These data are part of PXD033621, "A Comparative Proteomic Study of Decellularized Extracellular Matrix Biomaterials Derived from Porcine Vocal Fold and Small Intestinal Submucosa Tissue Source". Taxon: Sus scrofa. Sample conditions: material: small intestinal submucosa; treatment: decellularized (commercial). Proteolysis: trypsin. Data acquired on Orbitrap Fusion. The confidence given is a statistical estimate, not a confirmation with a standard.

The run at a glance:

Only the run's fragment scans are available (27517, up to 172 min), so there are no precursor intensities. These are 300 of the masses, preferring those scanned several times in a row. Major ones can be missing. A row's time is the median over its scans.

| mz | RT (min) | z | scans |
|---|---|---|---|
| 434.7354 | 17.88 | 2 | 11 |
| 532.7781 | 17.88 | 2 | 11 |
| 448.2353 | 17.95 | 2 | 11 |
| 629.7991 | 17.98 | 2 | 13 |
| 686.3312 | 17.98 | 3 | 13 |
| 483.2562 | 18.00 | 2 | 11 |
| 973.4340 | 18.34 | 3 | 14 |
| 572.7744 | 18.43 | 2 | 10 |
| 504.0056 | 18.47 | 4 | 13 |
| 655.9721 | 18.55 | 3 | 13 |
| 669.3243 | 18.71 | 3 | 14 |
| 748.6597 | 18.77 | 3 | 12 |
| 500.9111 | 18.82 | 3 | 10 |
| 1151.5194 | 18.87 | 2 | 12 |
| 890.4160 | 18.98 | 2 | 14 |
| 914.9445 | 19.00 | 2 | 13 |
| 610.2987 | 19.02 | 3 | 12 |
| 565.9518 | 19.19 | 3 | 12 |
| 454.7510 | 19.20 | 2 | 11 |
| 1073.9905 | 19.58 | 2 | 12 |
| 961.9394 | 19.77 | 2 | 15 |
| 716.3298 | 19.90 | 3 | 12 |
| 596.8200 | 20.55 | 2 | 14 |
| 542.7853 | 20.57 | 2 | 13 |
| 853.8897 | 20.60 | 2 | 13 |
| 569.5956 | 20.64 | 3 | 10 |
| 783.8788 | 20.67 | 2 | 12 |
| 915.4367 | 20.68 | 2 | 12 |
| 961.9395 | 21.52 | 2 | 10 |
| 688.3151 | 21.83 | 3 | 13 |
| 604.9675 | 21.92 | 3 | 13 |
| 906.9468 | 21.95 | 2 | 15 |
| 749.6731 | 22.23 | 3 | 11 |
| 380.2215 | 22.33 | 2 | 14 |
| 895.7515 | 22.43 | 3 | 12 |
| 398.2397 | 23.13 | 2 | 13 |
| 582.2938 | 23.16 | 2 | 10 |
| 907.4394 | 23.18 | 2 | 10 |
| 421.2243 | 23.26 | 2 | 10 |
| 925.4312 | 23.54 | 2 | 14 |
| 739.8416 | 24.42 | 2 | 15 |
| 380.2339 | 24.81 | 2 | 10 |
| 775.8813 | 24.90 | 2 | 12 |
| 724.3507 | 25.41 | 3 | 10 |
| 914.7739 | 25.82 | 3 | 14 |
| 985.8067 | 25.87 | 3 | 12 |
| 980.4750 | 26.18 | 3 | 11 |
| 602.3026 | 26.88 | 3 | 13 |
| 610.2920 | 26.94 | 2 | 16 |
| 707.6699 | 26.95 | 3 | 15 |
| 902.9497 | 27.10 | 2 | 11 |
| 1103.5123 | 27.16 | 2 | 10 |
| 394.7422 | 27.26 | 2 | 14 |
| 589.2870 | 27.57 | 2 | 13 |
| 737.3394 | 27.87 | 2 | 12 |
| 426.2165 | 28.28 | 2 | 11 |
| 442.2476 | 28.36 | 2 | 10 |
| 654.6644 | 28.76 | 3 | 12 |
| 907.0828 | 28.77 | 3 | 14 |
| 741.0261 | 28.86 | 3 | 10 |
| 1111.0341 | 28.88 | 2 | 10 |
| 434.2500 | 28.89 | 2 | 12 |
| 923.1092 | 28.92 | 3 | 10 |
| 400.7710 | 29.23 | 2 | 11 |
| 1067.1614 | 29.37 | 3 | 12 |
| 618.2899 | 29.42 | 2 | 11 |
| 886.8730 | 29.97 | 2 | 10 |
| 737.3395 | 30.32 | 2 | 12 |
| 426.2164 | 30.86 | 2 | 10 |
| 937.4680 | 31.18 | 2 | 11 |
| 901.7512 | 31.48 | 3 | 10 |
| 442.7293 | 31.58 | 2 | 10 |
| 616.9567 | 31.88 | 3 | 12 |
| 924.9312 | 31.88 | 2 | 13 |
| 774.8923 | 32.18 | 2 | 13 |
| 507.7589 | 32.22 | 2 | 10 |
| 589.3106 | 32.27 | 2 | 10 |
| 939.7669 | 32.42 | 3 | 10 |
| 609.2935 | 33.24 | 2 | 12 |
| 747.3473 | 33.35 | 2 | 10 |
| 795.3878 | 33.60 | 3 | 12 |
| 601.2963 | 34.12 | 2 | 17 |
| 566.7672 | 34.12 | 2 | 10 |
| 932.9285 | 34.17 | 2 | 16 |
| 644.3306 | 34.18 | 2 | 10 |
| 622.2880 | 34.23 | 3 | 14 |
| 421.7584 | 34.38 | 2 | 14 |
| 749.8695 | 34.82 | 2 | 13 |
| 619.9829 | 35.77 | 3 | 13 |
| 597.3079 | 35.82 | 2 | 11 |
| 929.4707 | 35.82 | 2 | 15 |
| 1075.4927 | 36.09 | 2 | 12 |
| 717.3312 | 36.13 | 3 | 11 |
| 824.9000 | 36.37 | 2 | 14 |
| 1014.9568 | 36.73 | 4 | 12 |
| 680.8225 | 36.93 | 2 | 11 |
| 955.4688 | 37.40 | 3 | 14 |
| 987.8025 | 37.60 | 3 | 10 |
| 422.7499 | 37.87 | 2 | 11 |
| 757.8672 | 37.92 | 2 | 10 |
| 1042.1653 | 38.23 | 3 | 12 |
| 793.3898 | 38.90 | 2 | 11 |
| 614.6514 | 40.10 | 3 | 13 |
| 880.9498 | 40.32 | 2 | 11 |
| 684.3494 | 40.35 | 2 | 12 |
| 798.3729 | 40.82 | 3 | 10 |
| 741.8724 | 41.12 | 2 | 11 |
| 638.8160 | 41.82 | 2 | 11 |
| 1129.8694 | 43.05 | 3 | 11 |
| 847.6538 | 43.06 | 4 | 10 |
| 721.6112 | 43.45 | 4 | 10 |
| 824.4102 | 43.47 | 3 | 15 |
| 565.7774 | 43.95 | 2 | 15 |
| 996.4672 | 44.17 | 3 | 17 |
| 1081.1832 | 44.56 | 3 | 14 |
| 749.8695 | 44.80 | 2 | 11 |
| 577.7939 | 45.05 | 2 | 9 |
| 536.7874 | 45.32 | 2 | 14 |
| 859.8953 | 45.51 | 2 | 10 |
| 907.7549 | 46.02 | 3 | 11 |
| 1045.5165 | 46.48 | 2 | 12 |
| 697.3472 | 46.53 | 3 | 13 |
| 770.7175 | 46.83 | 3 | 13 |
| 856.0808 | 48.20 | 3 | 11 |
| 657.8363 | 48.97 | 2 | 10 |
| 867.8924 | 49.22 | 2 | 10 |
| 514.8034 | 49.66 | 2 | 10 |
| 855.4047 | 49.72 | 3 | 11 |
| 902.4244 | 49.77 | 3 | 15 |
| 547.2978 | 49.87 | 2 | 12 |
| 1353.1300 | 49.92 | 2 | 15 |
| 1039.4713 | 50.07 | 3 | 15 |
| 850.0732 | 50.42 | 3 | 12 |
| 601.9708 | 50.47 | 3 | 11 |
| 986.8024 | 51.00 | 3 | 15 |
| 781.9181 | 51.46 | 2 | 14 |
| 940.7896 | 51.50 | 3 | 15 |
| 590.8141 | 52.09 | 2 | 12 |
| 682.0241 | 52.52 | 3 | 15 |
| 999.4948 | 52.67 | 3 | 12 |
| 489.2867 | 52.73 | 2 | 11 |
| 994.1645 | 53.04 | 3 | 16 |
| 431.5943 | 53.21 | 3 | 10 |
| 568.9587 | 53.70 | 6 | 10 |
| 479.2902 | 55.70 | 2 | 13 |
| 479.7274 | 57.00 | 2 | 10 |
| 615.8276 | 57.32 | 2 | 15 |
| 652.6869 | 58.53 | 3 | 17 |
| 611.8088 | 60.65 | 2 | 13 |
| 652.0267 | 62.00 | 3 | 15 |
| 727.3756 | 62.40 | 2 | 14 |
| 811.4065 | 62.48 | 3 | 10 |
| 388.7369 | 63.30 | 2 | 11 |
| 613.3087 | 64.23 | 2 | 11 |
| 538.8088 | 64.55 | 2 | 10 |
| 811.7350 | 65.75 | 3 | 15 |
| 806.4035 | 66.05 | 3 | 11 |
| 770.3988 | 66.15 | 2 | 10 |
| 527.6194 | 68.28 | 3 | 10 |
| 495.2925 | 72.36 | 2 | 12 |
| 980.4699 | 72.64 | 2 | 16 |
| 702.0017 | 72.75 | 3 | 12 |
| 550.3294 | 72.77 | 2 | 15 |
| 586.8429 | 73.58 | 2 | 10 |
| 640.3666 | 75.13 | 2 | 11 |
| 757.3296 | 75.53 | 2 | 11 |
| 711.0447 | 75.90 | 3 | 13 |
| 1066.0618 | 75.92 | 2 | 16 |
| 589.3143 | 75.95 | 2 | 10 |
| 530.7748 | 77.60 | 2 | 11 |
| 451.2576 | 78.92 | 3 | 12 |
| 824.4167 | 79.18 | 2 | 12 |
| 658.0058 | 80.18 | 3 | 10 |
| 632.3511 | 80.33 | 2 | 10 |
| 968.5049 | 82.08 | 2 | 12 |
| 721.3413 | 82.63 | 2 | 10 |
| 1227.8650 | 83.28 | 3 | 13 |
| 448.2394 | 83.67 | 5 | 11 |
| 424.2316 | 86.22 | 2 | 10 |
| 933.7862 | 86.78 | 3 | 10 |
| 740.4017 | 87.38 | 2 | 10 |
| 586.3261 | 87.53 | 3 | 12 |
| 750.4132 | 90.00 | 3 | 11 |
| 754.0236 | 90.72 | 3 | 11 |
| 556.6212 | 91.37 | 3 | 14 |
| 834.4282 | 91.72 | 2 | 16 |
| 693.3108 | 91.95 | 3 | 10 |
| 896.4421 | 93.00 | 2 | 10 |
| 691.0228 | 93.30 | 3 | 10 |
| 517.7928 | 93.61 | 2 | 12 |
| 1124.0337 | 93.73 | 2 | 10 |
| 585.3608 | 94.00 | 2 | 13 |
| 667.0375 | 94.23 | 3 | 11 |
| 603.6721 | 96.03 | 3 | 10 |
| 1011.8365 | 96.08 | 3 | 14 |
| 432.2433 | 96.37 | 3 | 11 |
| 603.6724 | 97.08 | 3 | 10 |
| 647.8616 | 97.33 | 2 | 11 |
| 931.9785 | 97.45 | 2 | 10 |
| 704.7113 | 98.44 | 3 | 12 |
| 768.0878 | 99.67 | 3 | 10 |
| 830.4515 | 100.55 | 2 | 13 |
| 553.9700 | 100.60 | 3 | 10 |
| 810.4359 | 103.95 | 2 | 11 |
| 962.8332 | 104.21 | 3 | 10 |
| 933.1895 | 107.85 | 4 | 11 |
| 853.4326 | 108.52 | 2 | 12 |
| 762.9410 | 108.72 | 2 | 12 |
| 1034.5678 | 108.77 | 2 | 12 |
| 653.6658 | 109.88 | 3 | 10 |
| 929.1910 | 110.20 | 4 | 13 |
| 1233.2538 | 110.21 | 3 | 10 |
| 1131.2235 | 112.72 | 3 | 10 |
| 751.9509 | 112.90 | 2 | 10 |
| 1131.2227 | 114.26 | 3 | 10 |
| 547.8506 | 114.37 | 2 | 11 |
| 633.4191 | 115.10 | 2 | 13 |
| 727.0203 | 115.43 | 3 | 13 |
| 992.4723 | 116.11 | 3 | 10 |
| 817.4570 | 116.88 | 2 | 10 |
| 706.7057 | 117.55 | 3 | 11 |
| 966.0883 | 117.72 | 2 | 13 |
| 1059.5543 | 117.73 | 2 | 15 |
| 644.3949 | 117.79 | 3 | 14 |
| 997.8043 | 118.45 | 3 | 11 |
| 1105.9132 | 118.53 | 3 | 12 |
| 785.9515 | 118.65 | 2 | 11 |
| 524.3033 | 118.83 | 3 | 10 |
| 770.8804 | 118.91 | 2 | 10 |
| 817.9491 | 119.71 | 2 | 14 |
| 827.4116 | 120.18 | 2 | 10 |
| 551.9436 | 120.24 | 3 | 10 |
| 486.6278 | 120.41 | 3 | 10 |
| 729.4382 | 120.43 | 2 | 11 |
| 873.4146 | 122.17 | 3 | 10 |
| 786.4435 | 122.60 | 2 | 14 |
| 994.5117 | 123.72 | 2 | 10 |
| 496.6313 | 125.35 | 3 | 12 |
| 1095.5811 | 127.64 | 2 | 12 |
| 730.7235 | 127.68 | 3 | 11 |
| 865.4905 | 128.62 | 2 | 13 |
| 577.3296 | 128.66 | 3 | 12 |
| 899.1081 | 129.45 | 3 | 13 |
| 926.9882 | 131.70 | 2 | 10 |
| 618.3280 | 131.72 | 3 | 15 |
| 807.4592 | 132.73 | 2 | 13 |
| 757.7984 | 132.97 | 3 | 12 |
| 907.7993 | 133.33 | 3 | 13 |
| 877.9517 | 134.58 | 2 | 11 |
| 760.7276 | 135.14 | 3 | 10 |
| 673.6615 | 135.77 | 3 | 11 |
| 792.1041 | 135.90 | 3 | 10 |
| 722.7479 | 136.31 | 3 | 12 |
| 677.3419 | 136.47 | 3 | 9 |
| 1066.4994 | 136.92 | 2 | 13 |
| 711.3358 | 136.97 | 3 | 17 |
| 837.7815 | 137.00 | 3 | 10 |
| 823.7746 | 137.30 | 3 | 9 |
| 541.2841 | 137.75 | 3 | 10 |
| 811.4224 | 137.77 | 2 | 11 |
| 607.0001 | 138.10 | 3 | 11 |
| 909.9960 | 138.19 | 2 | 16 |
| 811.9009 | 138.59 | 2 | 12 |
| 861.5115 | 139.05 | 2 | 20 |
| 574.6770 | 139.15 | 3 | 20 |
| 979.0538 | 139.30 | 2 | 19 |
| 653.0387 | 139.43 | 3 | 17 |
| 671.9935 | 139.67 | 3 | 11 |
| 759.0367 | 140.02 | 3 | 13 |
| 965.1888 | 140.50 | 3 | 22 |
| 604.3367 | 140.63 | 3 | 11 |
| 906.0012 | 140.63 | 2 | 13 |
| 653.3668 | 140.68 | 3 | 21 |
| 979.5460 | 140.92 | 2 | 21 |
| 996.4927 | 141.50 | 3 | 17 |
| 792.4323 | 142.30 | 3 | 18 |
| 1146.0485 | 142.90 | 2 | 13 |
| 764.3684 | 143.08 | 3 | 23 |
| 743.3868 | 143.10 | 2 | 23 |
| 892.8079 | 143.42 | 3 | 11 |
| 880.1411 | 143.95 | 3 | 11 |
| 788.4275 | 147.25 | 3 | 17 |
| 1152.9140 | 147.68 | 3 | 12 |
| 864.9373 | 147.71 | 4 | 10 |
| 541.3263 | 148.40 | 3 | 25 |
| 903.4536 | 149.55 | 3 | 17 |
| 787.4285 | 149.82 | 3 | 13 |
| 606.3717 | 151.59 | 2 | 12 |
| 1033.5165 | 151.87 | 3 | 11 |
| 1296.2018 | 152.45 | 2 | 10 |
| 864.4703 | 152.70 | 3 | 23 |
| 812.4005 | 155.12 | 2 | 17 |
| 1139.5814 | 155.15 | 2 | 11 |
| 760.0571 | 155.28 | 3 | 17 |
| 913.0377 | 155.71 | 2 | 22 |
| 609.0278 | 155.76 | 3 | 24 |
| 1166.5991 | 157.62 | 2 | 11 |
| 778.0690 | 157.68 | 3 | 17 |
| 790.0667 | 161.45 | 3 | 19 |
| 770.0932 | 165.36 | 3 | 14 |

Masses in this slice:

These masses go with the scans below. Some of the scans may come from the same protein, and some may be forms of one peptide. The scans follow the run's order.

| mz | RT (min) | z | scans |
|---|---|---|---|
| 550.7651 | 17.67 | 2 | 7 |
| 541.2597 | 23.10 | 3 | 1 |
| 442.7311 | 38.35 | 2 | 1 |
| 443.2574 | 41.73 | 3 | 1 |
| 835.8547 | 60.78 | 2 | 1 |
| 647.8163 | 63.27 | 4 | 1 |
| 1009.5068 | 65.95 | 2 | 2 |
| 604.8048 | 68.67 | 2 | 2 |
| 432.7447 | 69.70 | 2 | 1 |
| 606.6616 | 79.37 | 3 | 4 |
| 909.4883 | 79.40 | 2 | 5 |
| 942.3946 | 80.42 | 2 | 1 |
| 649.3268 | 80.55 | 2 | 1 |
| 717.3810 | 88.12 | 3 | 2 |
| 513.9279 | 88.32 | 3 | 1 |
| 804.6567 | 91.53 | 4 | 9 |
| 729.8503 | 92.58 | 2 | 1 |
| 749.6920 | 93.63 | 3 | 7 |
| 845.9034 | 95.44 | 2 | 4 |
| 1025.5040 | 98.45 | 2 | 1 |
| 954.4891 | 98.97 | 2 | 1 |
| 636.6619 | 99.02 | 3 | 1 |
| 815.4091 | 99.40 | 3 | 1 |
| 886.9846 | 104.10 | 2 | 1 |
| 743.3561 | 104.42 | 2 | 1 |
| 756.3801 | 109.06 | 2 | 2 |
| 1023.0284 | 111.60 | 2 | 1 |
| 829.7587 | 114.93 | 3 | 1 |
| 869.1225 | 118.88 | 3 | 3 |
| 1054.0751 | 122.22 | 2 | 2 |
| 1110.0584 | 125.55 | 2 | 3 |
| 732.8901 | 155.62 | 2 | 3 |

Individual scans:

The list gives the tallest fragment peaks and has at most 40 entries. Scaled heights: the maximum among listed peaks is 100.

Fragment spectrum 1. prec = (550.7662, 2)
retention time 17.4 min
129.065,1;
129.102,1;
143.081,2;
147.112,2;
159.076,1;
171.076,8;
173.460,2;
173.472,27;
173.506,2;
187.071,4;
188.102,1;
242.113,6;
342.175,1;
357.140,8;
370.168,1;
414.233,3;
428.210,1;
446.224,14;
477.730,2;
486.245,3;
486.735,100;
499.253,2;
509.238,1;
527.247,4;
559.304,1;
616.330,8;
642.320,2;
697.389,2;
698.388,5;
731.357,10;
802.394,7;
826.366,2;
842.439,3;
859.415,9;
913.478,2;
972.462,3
Rank 1: not identified

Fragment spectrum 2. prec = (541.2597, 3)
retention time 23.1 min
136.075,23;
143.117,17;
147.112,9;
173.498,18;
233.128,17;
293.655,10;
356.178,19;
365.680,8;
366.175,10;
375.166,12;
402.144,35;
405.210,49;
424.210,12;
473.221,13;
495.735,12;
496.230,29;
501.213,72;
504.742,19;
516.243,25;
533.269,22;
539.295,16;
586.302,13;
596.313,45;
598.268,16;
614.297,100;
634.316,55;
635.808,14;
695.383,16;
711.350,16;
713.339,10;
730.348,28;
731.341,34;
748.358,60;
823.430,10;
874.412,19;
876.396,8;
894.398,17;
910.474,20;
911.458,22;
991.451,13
Rank 1: TM(diox)HVLPYNTQGNSK
How sure: 85%
Protein: Complement C3 (C3, P01025)
Interpreted peaks:
136.075: immonium Y
147.112: y1
356.178: b6^2
365.680: y7-H2O^2
375.166: internal PYN
402.144: b3
405.210: y4
473.221: a4
495.735: y9-H2O^2
496.230: y9-NH3^2
501.213: b4
504.742: y9^2
516.243: y5-NH3
533.269: y5
586.302: a5
614.297: b5
634.316: y6
711.350: b6
730.348: y7-H2O
748.358: y7
874.412: b7
894.398: y8-NH3
991.451: y9-NH3

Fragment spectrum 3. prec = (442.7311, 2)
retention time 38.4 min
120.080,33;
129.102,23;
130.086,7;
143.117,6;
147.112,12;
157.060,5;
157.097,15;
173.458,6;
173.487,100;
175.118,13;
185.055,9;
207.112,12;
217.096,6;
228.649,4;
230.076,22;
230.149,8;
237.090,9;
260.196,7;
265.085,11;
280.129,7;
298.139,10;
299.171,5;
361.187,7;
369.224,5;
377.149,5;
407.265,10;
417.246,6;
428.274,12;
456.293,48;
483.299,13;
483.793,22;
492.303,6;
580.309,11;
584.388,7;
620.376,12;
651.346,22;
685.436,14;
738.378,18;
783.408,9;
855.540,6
Rank 1: TM(diox)NVFLK
How sure: 90%
Protein: Complement C3 (C3, P01025)
Interpreted peaks:
120.080: immonium F
129.102: y1-H2O
130.086: y1-NH3
147.112: y1
237.090: a2
260.196: y2
265.085: b2
407.265: y3
620.376: y5
783.408: y6

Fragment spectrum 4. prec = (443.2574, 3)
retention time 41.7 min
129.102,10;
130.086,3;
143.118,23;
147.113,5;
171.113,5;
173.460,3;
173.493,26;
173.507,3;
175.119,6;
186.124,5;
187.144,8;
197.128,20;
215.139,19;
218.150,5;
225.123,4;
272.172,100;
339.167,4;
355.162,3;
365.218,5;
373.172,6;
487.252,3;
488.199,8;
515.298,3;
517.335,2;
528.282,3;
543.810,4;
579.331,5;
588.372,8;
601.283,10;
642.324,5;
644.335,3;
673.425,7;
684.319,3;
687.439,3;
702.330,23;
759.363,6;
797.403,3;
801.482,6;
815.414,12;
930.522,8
Rank 1: GLAGVENVAELKK
How sure: 99%
Protein: Alpha-1,4 glucan phosphorylase (A0A8D2C2H4)
Interpreted peaks:
129.102: y1-H2O
130.086: y1-NH3
143.118: a2
147.113: y1
171.113: b2
515.298: y9^2
517.335: y4
543.810: y10^2
579.331: y11^2
588.372: y5
687.439: y6
801.482: y7
930.522: y8

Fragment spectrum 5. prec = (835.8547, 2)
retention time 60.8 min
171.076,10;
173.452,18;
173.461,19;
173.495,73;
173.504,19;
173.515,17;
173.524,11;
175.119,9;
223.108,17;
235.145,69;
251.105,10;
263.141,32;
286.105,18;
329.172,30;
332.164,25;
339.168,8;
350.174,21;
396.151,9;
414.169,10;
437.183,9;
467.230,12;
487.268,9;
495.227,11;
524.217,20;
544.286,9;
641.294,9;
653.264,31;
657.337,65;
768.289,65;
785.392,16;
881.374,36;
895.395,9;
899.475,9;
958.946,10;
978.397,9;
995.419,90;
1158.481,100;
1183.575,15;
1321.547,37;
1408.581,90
Rank 1: VYSYYNLDESC(cm)TR
How sure: 99%
Protein: Complement C3 (C3, P01025)
Interpreted peaks:
175.119: y1
223.108: internal YS-CO
235.145: a2
251.105: internal YS
263.141: b2
332.164: b3-H2O
350.174: b3
414.169: internal YSY
437.183: y3
495.227: b4-H2O
524.217: y4
653.264: y5
768.289: y6
881.374: y7
978.397: y8-NH3
995.419: y8
1158.481: y9
1321.547: y10
1408.581: y11

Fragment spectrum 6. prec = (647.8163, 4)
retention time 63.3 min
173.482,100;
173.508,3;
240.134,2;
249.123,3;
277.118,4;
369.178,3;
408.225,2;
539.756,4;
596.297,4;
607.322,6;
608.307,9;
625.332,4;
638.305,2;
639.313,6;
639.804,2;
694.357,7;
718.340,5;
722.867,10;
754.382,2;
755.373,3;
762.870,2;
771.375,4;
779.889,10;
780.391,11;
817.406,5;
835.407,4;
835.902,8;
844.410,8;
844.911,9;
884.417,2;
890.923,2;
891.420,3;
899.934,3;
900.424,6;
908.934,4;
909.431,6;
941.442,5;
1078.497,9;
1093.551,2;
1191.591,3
Rank 1: QKPDGVFEENGPVIHQEM(diox)IGGFK
How sure: 40%
Protein: Complement C3 (C3, P01025), if the peptide is right
Interpreted peaks:
240.134: b2-NH3
249.123: internal FE-CO
277.118: internal FE
369.178: internal PDGV
408.225: y4
539.756: y9^2
596.297: y10^2
607.322: b6-H2O
608.307: b6-NH3
625.332: b6
694.357: y12^2
722.867: y13^2
755.373: b7-NH3
771.375: y14-NH3^2
779.889: y14^2
780.391: y14^2 M+1
835.407: y15-H2O^2
835.902: y15-NH3^2
844.410: y15^2
844.911: y15^2 M+1
884.417: b8-NH3
899.934: y16-H2O^2
900.424: y16-NH3^2
908.934: y16^2
909.431: y16^2 M+1
941.442: y8
1078.497: y9
1191.591: y10

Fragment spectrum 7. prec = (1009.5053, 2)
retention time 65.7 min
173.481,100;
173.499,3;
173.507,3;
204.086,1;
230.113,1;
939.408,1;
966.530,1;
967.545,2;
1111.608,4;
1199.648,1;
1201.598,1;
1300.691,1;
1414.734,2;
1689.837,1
Rank 1: TGAVSSTDTSPLLNEVSSPR
How sure: 60%
Protein: Sorbin and SH3 domain-containing protein 1 isoform X1 (A0A481AWR3), if the peptide is right
Interpreted peaks:
230.113: b3
1111.608: y10
1414.734: y13
1689.837: y16

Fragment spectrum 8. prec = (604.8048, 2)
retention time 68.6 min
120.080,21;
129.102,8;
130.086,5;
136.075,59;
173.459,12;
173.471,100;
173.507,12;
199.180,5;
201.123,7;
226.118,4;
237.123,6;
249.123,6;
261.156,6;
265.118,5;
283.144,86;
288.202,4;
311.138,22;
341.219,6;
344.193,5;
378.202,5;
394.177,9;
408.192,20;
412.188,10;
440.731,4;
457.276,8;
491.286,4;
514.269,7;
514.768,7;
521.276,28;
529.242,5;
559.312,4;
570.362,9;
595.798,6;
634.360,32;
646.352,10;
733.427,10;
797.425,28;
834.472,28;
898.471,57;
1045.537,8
Rank 1: YFTYLIM(ox)NK
How sure: 99%
Protein: Complement C3 (C3, P01025)
Interpreted peaks:
120.080: immonium F
129.102: y1-H2O
130.086: y1-NH3
136.075: immonium Y
237.123: internal TY-CO
249.123: internal FT
261.156: y2
265.118: internal TY
283.144: a2
311.138: b2
344.193: y3-CH4SO
378.202: internal TYL
394.177: b3-H2O
408.192: y3
412.188: b3
440.731: y7-H2O^2
457.276: y4-CH4SO
491.286: internal TYLI
514.269: y8-H2O^2
514.768: y8-H2O^2 M+1
521.276: y4
570.362: y5-CH4SO
595.798: prec-H2O^2
634.360: y5
733.427: y6-CH4SO
797.425: y6
834.472: y7-CH4SO
898.471: y7
1045.537: y8

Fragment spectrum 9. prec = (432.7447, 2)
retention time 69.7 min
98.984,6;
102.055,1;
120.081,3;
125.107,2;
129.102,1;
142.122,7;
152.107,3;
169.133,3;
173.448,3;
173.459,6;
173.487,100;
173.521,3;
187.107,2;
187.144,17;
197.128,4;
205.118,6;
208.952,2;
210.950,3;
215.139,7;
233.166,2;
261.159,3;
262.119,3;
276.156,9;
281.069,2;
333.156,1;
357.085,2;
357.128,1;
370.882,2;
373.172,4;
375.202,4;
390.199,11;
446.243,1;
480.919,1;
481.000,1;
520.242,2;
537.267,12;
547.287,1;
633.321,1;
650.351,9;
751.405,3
Rank 1: LTFLENK
How sure: 50%
Protein: Dedicator of cytokinesis 7 (A0A8D1K965), if the peptide is right
Interpreted peaks:
102.055: immonium E
120.081: immonium F
129.102: y1-H2O
187.144: a2
197.128: b2-H2O
215.139: b2
261.159: y2
373.172: y3-NH3
390.199: y3
633.321: y5-NH3
650.351: y5
751.405: y6

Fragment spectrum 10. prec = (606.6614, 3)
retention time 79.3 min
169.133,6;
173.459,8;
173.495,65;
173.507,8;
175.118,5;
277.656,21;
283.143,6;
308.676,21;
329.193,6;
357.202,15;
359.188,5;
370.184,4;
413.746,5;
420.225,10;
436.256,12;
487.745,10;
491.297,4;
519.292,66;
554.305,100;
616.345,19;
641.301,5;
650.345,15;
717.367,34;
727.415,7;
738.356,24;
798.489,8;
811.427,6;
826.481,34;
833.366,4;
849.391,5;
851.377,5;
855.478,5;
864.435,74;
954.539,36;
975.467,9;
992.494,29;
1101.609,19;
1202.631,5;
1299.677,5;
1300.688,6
Rank 1: VPPGPAPPLQFYPQGPR
How sure: 95%
Protein: Amine oxidase (A0A480YBM4)
Interpreted peaks:
169.133: a2
175.118: y1
277.656: y5^2
329.193: y3
359.188: y6^2
420.225: internal PPGPA
436.256: internal PPLQ
491.297: a6
519.292: b6
554.305: y5
616.345: b7
650.345: y11^2
717.367: y6
798.489: a9
811.427: y15^2
826.481: b9
864.435: y7
954.539: b10
975.467: y8-NH3
992.494: y8
1101.609: b11
1202.631: y10
1299.677: y11
1300.688: y11 M+1

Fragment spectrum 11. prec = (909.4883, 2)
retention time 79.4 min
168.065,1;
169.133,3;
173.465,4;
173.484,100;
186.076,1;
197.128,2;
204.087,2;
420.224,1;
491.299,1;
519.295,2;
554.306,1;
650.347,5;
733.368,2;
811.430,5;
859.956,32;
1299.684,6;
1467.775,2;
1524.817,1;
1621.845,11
The same neutral mass as scan 10, at another charge and at about the same time. The peaks in common include that scan's b6, y5, y11, y11^2 and y15^2.
Rank 1: VPPGPAPPLQFYPQGPR
How sure: 90%
Protein: Amine oxidase (A0A480YBM4)
Interpreted peaks:
169.133: a2
197.128: b2
420.224: internal PPGPA
491.299: a6
519.295: b6
554.306: y5
650.347: y11^2
811.430: y15^2
859.956: y16^2
1299.684: y11
1467.775: y13
1621.845: y15

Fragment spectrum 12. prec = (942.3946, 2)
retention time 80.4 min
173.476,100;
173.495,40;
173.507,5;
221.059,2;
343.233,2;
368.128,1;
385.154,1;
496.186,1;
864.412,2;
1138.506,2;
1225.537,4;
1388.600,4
Rank 1: M(diox)GFQYSC(cm)IDDYQPVK
How sure: 40%
Protein: ADP-ribosyl cyclase/cyclic ADP-ribose hydrolase (A0A8D0U5Z8), if the peptide is right
Interpreted peaks:
221.059: b2
343.233: y3
368.128: b3
496.186: b4
864.412: y7
1138.506: y9
1225.537: y10
1388.600: y11

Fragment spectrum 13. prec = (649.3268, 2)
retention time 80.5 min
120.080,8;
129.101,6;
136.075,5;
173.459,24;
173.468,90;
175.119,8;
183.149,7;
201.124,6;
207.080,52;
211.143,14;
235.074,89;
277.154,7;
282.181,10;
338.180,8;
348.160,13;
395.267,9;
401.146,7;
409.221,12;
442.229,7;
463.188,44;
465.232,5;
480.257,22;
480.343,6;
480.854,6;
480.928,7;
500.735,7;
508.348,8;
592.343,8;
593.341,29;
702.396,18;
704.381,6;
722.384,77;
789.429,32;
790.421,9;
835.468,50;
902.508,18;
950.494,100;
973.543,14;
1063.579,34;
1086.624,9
Rank 1: M(diox)ALDIEIAAYR
How sure: 85%
Protein: Alpha-internexin (INA, F1S847) (or a close relative)
Interpreted peaks:
136.075: immonium Y
175.119: y1
207.080: a2
235.074: b2
338.180: y2
348.160: b3
409.221: y3
463.188: b4
480.257: y4
593.341: y5
704.381: y6-H2O
722.384: y6
835.468: y7
950.494: y8
1063.579: y9

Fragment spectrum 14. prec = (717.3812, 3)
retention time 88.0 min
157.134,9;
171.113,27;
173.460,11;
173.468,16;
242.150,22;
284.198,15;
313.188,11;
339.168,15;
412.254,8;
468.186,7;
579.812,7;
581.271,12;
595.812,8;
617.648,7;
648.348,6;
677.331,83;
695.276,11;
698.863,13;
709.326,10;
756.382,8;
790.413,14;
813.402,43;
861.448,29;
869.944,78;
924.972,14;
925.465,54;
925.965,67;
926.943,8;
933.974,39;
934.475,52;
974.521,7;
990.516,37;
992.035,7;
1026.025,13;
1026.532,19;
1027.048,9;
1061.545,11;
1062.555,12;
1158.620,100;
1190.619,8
Rank 1: VAIQLNDTHPSLAIP(ox)ELM(ox)R
How sure: 70%
Protein: Alpha-1,4 glucan phosphorylase (A0A8D2C2H4), if the peptide is right
Interpreted peaks:
171.113: b2
242.150: internal IQ
284.198: b3
313.188: internal AIQ
339.168: y5^2
412.254: b4
468.186: internal NDTH
579.812: y10^2
648.348: y11^2
677.331: y5
698.863: y12^2
756.382: y13^2
790.413: y6
813.402: y14^2
861.448: y7
869.944: y15^2
924.972: y16-H2O^2
925.465: y16-NH3^2
925.965: y16-NH3^2 M+1
933.974: y16^2
934.475: y16^2 M+1
990.516: y17^2
1026.025: y18^2
1026.532: y18^2 M+1
1158.620: y10

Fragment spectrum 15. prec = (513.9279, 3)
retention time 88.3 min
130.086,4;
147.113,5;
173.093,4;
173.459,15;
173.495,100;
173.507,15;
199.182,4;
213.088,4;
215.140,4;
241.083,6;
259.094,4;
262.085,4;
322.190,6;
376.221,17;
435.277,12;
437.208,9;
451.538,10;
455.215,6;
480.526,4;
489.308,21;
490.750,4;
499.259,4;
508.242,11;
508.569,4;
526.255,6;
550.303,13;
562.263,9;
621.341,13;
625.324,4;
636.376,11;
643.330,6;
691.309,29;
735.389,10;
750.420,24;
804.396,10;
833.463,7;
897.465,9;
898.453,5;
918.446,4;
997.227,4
Rank 1: EELTAVM(ox)NFLTQK
How sure: 99%
Protein: Amine oxidase (A0A480YBM4)
Interpreted peaks:
130.086: y1-NH3
147.113: y1
241.083: b2-H2O
259.094: b2
376.221: y3
455.215: b4-H2O
489.308: y4
526.255: b5-H2O
625.324: b6-H2O
636.376: y5
643.330: b6
750.420: y6
833.463: y7-CH4SO
897.465: y7

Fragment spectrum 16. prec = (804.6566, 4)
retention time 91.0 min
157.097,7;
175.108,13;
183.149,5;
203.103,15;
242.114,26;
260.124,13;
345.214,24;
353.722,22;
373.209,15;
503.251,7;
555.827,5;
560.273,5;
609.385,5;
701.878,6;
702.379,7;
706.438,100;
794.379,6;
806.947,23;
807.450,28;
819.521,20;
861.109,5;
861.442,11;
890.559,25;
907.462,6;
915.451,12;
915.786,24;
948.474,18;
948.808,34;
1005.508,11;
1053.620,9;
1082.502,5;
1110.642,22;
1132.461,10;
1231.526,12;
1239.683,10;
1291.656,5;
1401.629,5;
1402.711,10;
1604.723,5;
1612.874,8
Rank 1: TTGIVM(diox)DSGDGVTHTVPIYEGYALPHAILR
How sure: 35%
Protein: Actin, cytoplasmic 1 (ACTB, Q6QAQ1), if the peptide is right
Interpreted peaks:
157.097: internal GV
175.108: a2
203.103: b2
242.114: b3-H2O
260.124: b3
345.214: a4
353.722: y6^2
373.209: b4
503.251: internal PIYE
555.827: y10^2
560.273: internal PIYEG
609.385: y5
701.878: y12^2
702.379: y12^2 M+1
706.438: y6
806.947: y14^2
807.450: y14^2 M+1
819.521: y7
861.109: y24^3
861.442: y24^3 M+1
890.559: y8
948.474: y26^3
948.808: y26^3 M+1
1053.620: y9
1110.642: y10
1239.683: y11
1612.874: y14

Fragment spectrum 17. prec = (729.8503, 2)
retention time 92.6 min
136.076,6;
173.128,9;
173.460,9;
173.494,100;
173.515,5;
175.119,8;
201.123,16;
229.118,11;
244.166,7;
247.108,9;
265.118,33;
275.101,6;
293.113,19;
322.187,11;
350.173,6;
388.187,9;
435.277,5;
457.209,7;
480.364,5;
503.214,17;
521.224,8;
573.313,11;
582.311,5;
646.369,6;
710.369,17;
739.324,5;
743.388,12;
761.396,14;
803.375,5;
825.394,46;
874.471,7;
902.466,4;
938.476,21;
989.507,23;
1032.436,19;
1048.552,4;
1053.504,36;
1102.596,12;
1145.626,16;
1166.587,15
Rank 1: EYLDIDQM(ox)IFR
How sure: 99%
Protein: Amine oxidase (A0A480YBM4)
Interpreted peaks:
136.076: immonium Y
175.119: y1
201.123: internal LD-CO
229.118: internal LD
265.118: a2
275.101: b2-H2O
293.113: b2
322.187: y2
388.187: b3-H2O
435.277: y3
503.214: b4-H2O
521.224: b4
582.311: y4
646.369: y5-CH4SO
710.369: y5
761.396: y6-CH4SO
825.394: y6
938.476: y7
989.507: y8-CH4SO
1053.504: y8
1102.596: y9-CH4SO
1166.587: y9

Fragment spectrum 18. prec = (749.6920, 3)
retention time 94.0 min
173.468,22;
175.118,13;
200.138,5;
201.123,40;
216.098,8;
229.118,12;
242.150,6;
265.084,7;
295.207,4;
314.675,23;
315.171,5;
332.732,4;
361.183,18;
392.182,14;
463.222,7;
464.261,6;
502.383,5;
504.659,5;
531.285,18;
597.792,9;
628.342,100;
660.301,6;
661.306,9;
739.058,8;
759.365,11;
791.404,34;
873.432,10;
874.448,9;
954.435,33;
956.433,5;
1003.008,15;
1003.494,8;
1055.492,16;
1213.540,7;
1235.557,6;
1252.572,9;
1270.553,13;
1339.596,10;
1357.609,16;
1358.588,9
Rank 1: DLYANTVLSGGTTM(diox)YPGIADR
How sure: 90%
Protein: Actin, cytoplasmic 1 (ACTB, Q6QAQ1)
Interpreted peaks:
175.118: y1
201.123: a2
216.098: internal NT
229.118: b2
242.150: internal GIA
265.084: internal TM(diox)
314.675: y6^2
361.183: y3
392.182: b3
463.222: b4
531.285: y5
628.342: y6
660.301: b6-H2O
759.365: b7-H2O
791.404: y7
873.432: b8-NH3
954.435: y8
1055.492: y9
1213.540: y11
1252.572: y12-H2O
1270.553: y12
1339.596: y13-H2O
1357.609: y13

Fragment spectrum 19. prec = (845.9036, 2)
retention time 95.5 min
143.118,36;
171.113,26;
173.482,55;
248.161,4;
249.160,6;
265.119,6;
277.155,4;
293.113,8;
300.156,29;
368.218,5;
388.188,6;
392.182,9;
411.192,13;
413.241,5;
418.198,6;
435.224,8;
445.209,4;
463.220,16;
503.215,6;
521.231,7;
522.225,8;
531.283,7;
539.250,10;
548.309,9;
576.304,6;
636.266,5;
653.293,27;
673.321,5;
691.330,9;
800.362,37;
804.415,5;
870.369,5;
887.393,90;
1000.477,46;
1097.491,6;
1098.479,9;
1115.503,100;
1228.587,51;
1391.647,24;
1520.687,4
Rank 1: none found

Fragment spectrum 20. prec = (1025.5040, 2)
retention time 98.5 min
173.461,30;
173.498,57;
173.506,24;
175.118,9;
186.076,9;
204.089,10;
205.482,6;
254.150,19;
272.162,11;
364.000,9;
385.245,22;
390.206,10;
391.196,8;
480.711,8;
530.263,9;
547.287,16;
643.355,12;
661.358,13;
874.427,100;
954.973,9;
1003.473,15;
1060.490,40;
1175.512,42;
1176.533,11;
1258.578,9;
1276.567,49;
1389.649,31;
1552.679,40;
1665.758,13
Rank 1: unidentified

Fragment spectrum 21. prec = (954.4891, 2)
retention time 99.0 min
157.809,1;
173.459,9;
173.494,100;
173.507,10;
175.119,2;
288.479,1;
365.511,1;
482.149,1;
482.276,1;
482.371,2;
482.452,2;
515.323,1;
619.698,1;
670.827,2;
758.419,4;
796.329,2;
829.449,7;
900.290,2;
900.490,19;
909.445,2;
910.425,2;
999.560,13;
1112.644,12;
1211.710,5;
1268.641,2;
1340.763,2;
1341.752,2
Rank 1: YSSTEEVLVAANEIVQR
How sure: 99%
Protein: Integrin alpha-1 (A0A8D0W0S7)
Interpreted peaks:
175.119: y1
515.323: y4
758.419: y6
796.329: b7
829.449: y7
900.490: y8
999.560: y9
1112.644: y10
1211.710: y11
1340.763: y12

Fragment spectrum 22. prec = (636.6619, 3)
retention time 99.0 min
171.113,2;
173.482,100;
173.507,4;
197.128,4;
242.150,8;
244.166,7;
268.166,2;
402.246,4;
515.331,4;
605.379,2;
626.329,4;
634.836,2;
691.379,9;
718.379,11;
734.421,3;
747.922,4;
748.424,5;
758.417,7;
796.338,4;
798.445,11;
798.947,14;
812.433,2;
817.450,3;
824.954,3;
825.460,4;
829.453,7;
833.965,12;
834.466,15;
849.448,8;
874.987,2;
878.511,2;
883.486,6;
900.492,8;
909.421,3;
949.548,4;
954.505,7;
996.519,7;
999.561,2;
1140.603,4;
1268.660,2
The same neutral mass as scan 21, in a different charge state and at about the same time. Shared peaks include that scan's b7, y4, y6, y7, y8 and y9.
Rank 1: YSSTEEVLVAANEIVQR
How sure: 90%
Protein: Integrin alpha-1 (A0A8D0W0S7)
Interpreted peaks:
402.246: y3
515.331: y4
758.417: y6
796.338: b7
812.433: y7-NH3
829.453: y7
900.492: y8
909.421: b8
999.561: y9
Further peaks fit a co-eluting peptide: AAVATLLQSVHVPEFTPK [z=3] - b3 242.150, y2 244.166, y6 718.379, y7 817.450, y8 954.505, y10 1140.603, y11 1268.660

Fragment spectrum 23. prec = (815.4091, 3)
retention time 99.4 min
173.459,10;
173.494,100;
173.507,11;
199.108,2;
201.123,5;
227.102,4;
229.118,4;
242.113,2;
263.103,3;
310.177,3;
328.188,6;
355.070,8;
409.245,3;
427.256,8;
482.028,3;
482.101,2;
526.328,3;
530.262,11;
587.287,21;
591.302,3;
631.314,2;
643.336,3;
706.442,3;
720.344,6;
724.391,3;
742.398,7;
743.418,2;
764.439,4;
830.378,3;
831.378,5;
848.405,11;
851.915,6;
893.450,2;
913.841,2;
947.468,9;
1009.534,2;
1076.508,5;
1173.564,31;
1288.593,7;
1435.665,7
Rank 1: EVVVVDTPGIFDPEVQEEDTVK
How sure: 99%
Protein: GTPase, IMAP family member 4 (GIMAP4, A0A8D0I2N2)
Interpreted peaks:
199.108: internal TP
201.123: a2
227.102: internal PE
229.118: b2
263.103: internal FD
310.177: b3-H2O
328.188: b3
409.245: b4-H2O
427.256: b4
526.328: b5
530.262: internal PGIFD
587.287: y10^2
591.302: y5
720.344: y6
724.391: b7-H2O
742.398: b7
831.378: y7-NH3
848.405: y7
851.915: y15^2
947.468: y8
1076.508: y9
1173.564: y10
1288.593: y11
1435.665: y12

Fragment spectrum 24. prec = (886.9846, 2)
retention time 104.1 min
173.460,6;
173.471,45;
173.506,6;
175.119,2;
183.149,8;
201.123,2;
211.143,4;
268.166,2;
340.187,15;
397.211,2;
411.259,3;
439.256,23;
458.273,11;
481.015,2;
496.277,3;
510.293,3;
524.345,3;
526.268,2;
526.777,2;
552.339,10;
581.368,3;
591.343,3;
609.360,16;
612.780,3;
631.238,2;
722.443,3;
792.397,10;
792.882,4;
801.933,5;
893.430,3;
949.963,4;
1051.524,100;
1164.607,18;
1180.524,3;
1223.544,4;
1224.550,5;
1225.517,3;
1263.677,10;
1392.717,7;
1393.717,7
Rank 1: GIPIEVIP(ox)M(ox)AYVPVSR
How sure: 70%
Protein: Ribose-5-phosphate isomerase (RPIA, A2TLM1), if the peptide is right
Interpreted peaks:
175.119: y1
183.149: internal IP-CO
211.143: internal IP
268.166: b3
340.187: internal PIE
439.256: internal PIEV
458.273: y4
510.293: b5
526.268: y9^2
552.339: internal PIEVI
581.368: a6
609.360: b6
722.443: b7
801.933: y14^2
1051.524: y9
1164.607: y10
1263.677: y11
1392.717: y12
1393.717: y12 M+1

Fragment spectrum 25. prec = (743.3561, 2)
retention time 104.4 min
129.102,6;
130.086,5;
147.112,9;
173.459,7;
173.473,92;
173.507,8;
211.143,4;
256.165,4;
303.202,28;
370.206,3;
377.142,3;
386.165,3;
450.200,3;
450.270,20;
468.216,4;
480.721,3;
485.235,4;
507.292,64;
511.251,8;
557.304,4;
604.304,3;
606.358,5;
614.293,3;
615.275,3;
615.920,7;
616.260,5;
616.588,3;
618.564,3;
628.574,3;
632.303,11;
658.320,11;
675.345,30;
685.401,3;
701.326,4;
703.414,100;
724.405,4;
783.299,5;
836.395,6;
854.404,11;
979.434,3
Rank 1: VGVNDFC(triox)PVGFGVK
How sure: 90%
Protein: Biglycan (Fragments) (BGN, Q9GKQ6)
Interpreted peaks:
129.102: a2
130.086: y1-NH3
147.112: y1
256.165: b3
303.202: y3
370.206: b4
377.142: internal NDF
386.165: internal GVND
450.270: y4
485.235: b5
507.292: y5
557.304: internal PVGFGV
604.304: a6
606.358: y6
614.293: b6-H2O
615.275: b6-NH3
632.303: b6
703.414: y7
783.299: b7
854.404: y8

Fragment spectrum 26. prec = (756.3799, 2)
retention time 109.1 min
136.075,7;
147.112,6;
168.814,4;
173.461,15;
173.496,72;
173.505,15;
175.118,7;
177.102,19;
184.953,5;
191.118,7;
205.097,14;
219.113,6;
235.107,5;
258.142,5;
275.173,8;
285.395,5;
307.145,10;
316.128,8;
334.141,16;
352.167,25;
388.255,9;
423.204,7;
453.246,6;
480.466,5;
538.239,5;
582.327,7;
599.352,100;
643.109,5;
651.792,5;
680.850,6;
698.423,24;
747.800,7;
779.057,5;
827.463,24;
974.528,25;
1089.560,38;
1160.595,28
Rank 1: GFFADFEVPNLQK
How sure: 99%
Protein: ADP-ribosyl cyclase/cyclic ADP-ribose hydrolase (A0A8D0U5Z8)
Interpreted peaks:
147.112: y1
177.102: a2
191.118: internal FA-CO
205.097: b2
219.113: internal FA
258.142: y2-NH3
275.173: y2
334.141: internal FAD
352.167: b3
388.255: y3
423.204: b4
453.246: internal PNLQ
582.327: y5-NH3
599.352: y5
698.423: y6
827.463: y7
974.528: y8
1089.560: y9
1160.595: y10

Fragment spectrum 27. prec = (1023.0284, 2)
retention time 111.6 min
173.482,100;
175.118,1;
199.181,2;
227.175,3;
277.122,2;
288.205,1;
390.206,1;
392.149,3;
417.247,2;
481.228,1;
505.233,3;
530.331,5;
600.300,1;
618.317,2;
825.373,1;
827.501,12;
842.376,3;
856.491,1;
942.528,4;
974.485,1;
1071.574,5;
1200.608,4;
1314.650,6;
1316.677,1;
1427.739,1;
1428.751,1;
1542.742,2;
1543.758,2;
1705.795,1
Rank 1: ILLM(diox)DLNEEDPTVLELR
How sure: 90%
Protein: Paraoxonase (PON1, A0A4X1TW19)
Interpreted peaks:
175.118: y1
199.181: a2
227.175: b2
288.205: y2
390.206: internal LLM(diox)
392.149: internal LM(diox)D
417.247: y3
505.233: internal LLM(diox)D
530.331: y4
600.300: b5-H2O
618.317: b5
827.501: y7
942.528: y8
974.485: b8
1071.574: y9
1200.608: y10
1314.650: y11
1427.739: y12
1428.751: y12 M+1
1705.795: y14

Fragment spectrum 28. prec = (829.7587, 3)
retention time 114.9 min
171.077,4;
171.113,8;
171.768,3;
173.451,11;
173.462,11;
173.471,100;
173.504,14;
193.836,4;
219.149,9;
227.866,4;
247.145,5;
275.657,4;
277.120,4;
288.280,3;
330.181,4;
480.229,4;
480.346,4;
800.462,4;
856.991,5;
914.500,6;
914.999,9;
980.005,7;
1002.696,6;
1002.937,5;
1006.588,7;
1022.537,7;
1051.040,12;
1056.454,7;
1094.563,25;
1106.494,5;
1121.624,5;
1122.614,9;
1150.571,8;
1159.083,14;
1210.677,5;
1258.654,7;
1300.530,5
Rank 1: GIESGSEDLEVLHN(deam)GLAFISTGLK
How sure: 85%
Protein: Paraoxonase (PON1, A0A4X1TW19)
Interpreted peaks:
171.113: b2
856.991: y16^2
914.500: y17^2
914.999: y17^2 M+1
1006.588: y10
1022.537: y19^2
1051.040: y20^2
1094.563: y21^2
1121.624: y11
1150.571: y22-NH3^2
1159.083: y22^2

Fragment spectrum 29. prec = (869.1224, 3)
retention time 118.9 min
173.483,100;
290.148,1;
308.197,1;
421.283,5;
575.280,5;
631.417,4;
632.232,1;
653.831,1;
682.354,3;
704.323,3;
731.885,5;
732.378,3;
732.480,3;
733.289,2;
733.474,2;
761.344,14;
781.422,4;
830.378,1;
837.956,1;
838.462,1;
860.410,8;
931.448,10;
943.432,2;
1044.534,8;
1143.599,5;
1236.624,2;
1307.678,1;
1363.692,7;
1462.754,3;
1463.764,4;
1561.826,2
Rank 1: LPPLPITPGM(diox)EGAGVVIAVGEGVEDR
How sure: 80%
Protein: Synaptic vesicle membrane protein VAT-1 homolog (VAT1, A0A8D0YLH0), if the peptide is right
Interpreted peaks:
290.148: y2
308.197: b3
421.283: b4
575.280: y5
631.417: b6
704.323: y6
761.344: y7
860.410: y8
931.448: y9
1044.534: y10
1143.599: y11
1363.692: b14
1462.754: b15
1463.764: b15 M+1
1561.826: b16

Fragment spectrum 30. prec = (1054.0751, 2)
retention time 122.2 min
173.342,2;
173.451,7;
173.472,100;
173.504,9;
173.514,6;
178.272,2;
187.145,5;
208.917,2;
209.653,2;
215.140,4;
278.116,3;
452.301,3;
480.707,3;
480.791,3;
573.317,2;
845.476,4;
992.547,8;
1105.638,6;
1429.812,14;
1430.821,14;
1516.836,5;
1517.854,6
Rank 1: TIVNYSPNLIFSGIEAIQK
How sure: 90%
Protein: Integrin alpha-1 (A0A8D0W0S7)
Interpreted peaks:
187.145: a2
215.140: b2
845.476: y8
992.547: y9
1105.638: y10
1429.812: y13
1430.821: y13 M+1
1516.836: y14

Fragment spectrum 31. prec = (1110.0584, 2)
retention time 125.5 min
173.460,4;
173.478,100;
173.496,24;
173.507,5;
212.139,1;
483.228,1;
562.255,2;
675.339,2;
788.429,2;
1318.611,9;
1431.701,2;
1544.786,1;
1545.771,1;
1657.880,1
Rank 1: DLSM(ox)VILLPDSIEDESTGLR
How sure: 60%
Protein: Leukocyte elastase inhibitor (SERPINB1, P80229), if the peptide is right
Interpreted peaks:
562.255: b5
675.339: b6
788.429: b7
1318.611: y12
1431.701: y13
1544.786: y14
1657.880: y15

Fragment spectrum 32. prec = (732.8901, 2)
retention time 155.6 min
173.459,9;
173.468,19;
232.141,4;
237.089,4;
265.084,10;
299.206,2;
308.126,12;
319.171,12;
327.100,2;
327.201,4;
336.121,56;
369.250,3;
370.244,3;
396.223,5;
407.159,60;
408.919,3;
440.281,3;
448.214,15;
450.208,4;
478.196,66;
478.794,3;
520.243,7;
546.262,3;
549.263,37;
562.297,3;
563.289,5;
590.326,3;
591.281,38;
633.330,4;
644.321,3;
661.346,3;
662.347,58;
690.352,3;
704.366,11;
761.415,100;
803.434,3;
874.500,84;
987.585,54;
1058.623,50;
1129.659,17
Rank 1: C(triox)LAAALIVLTESGR
How sure: 85%
Protein: a variant or close relative of Pyruvate kinase (A0A480JGH8)
Interpreted peaks:
232.141: y2
237.089: a2
265.084: b2
308.126: a3
319.171: y3
327.201: internal LAAA
336.121: b3
369.250: internal AALI
407.159: b4
448.214: y4
478.196: b5
549.263: y5
563.289: a6
591.281: b6
662.347: y6
704.366: b7
761.415: y7
803.434: b8
874.500: y8
987.585: y9
1058.623: y10
1129.659: y11

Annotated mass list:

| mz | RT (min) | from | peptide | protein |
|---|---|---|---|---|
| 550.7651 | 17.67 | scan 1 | unknown | - |
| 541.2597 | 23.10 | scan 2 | TM(diox)HVLPYNTQGNSK | C3 |
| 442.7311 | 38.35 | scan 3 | TM(diox)NVFLK | C3 |
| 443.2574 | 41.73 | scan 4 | GLAGVENVAELKK | Alpha-1,4 glucan phosphorylase (A0A8D2C2H4) |
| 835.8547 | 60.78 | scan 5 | VYSYYNLDESC(cm)TR | C3 |
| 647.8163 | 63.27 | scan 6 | QKPDGVFEENGPVIHQEM(diox)IGGFK (only a guess) | C3, if the peptide is right |
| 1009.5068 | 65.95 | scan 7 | TGAVSSTDTSPLLNEVSSPR (uncertain) | Sorbin and SH3 domain-containing protein 1 isoform X1 (A0A481AWR3), if the peptide is right |
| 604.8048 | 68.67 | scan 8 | YFTYLIM(ox)NK | C3 |
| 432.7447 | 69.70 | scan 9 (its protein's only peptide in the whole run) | LTFLENK (uncertain) | Dedicator of cytokinesis 7 (A0A8D1K965), if the peptide is right (rests on one peptide) |
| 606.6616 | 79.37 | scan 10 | VPPGPAPPLQFYPQGPR | Amine oxidase (A0A480YBM4) |
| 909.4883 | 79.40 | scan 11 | VPPGPAPPLQFYPQGPR | Amine oxidase (A0A480YBM4) |
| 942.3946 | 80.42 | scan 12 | M(diox)GFQYSC(cm)IDDYQPVK (only a guess) | ADP-ribosyl cyclase/cyclic ADP-ribose hydrolase (A0A8D0U5Z8), if the peptide is right |
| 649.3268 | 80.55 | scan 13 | M(diox)ALDIEIAAYR | INA (or a close relative) |
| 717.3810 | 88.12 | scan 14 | VAIQLNDTHPSLAIP(ox)ELM(ox)R (uncertain) | Alpha-1,4 glucan phosphorylase (A0A8D2C2H4), if the peptide is right |
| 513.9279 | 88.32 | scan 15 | EELTAVM(ox)NFLTQK | Amine oxidase (A0A480YBM4) |
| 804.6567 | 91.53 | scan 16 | TTGIVM(diox)DSGDGVTHTVPIYEGYALPHAILR (only a guess) | ACTB, if the peptide is right |
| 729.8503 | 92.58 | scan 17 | EYLDIDQM(ox)IFR | Amine oxidase (A0A480YBM4) |
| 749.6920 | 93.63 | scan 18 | DLYANTVLSGGTTM(diox)YPGIADR | ACTB |
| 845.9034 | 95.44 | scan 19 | unknown | - |
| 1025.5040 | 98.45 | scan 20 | unknown | - |
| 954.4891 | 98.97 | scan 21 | YSSTEEVLVAANEIVQR | Integrin alpha-1 (A0A8D0W0S7) |
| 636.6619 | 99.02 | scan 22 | YSSTEEVLVAANEIVQR | Integrin alpha-1 (A0A8D0W0S7) |
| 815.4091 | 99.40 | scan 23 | EVVVVDTPGIFDPEVQEEDTVK | GIMAP4 |
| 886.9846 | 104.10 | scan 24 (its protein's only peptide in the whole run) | GIPIEVIP(ox)M(ox)AYVPVSR (uncertain) | RPIA, if the peptide is right (rests on one peptide) |
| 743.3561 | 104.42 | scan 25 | VGVNDFC(triox)PVGFGVK | BGN |
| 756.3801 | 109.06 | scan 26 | GFFADFEVPNLQK | ADP-ribosyl cyclase/cyclic ADP-ribose hydrolase (A0A8D0U5Z8) |
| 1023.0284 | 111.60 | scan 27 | ILLM(diox)DLNEEDPTVLELR | PON1 |
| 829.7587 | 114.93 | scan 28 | GIESGSEDLEVLHN(deam)GLAFISTGLK | PON1 |
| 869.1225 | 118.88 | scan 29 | LPPLPITPGM(diox)EGAGVVIAVGEGVEDR (uncertain) | VAT1, if the peptide is right |
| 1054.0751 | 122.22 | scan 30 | TIVNYSPNLIFSGIEAIQK | Integrin alpha-1 (A0A8D0W0S7) |
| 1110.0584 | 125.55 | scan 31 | DLSM(ox)VILLPDSIEDESTGLR (uncertain) | SERPINB1, if the peptide is right |
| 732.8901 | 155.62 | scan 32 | C(triox)LAAALIVLTESGR | a variant or close relative of Pyruvate kinase (A0A480JGH8) |

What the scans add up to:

- Scans 2, 3, 5 and 8: 4 peptides of Complement C3 (C3, P01025). These scans cover residues 438-451, 487-495, 788-794 and 1477-1489 of its 1661 residues. Scan 6 may belong here too.
- Scans 10, 11, 15 and 17: 3 peptides of Amine oxidase (A0A480YBM4). These scans cover residues 118-130, 227-237 and 358-374 of its 815 residues.
- Scans 21, 22 and 30: 2 peptides of Integrin alpha-1 (A0A8D0W0S7). These scans cover residues 235-251 and 864-882 of its 1185 residues.
- Scans 27 and 28: 2 peptides of Paraoxonase (PON1, A0A4X1TW19). These scans cover residues 47-70 and 85-101 of its 355 residues.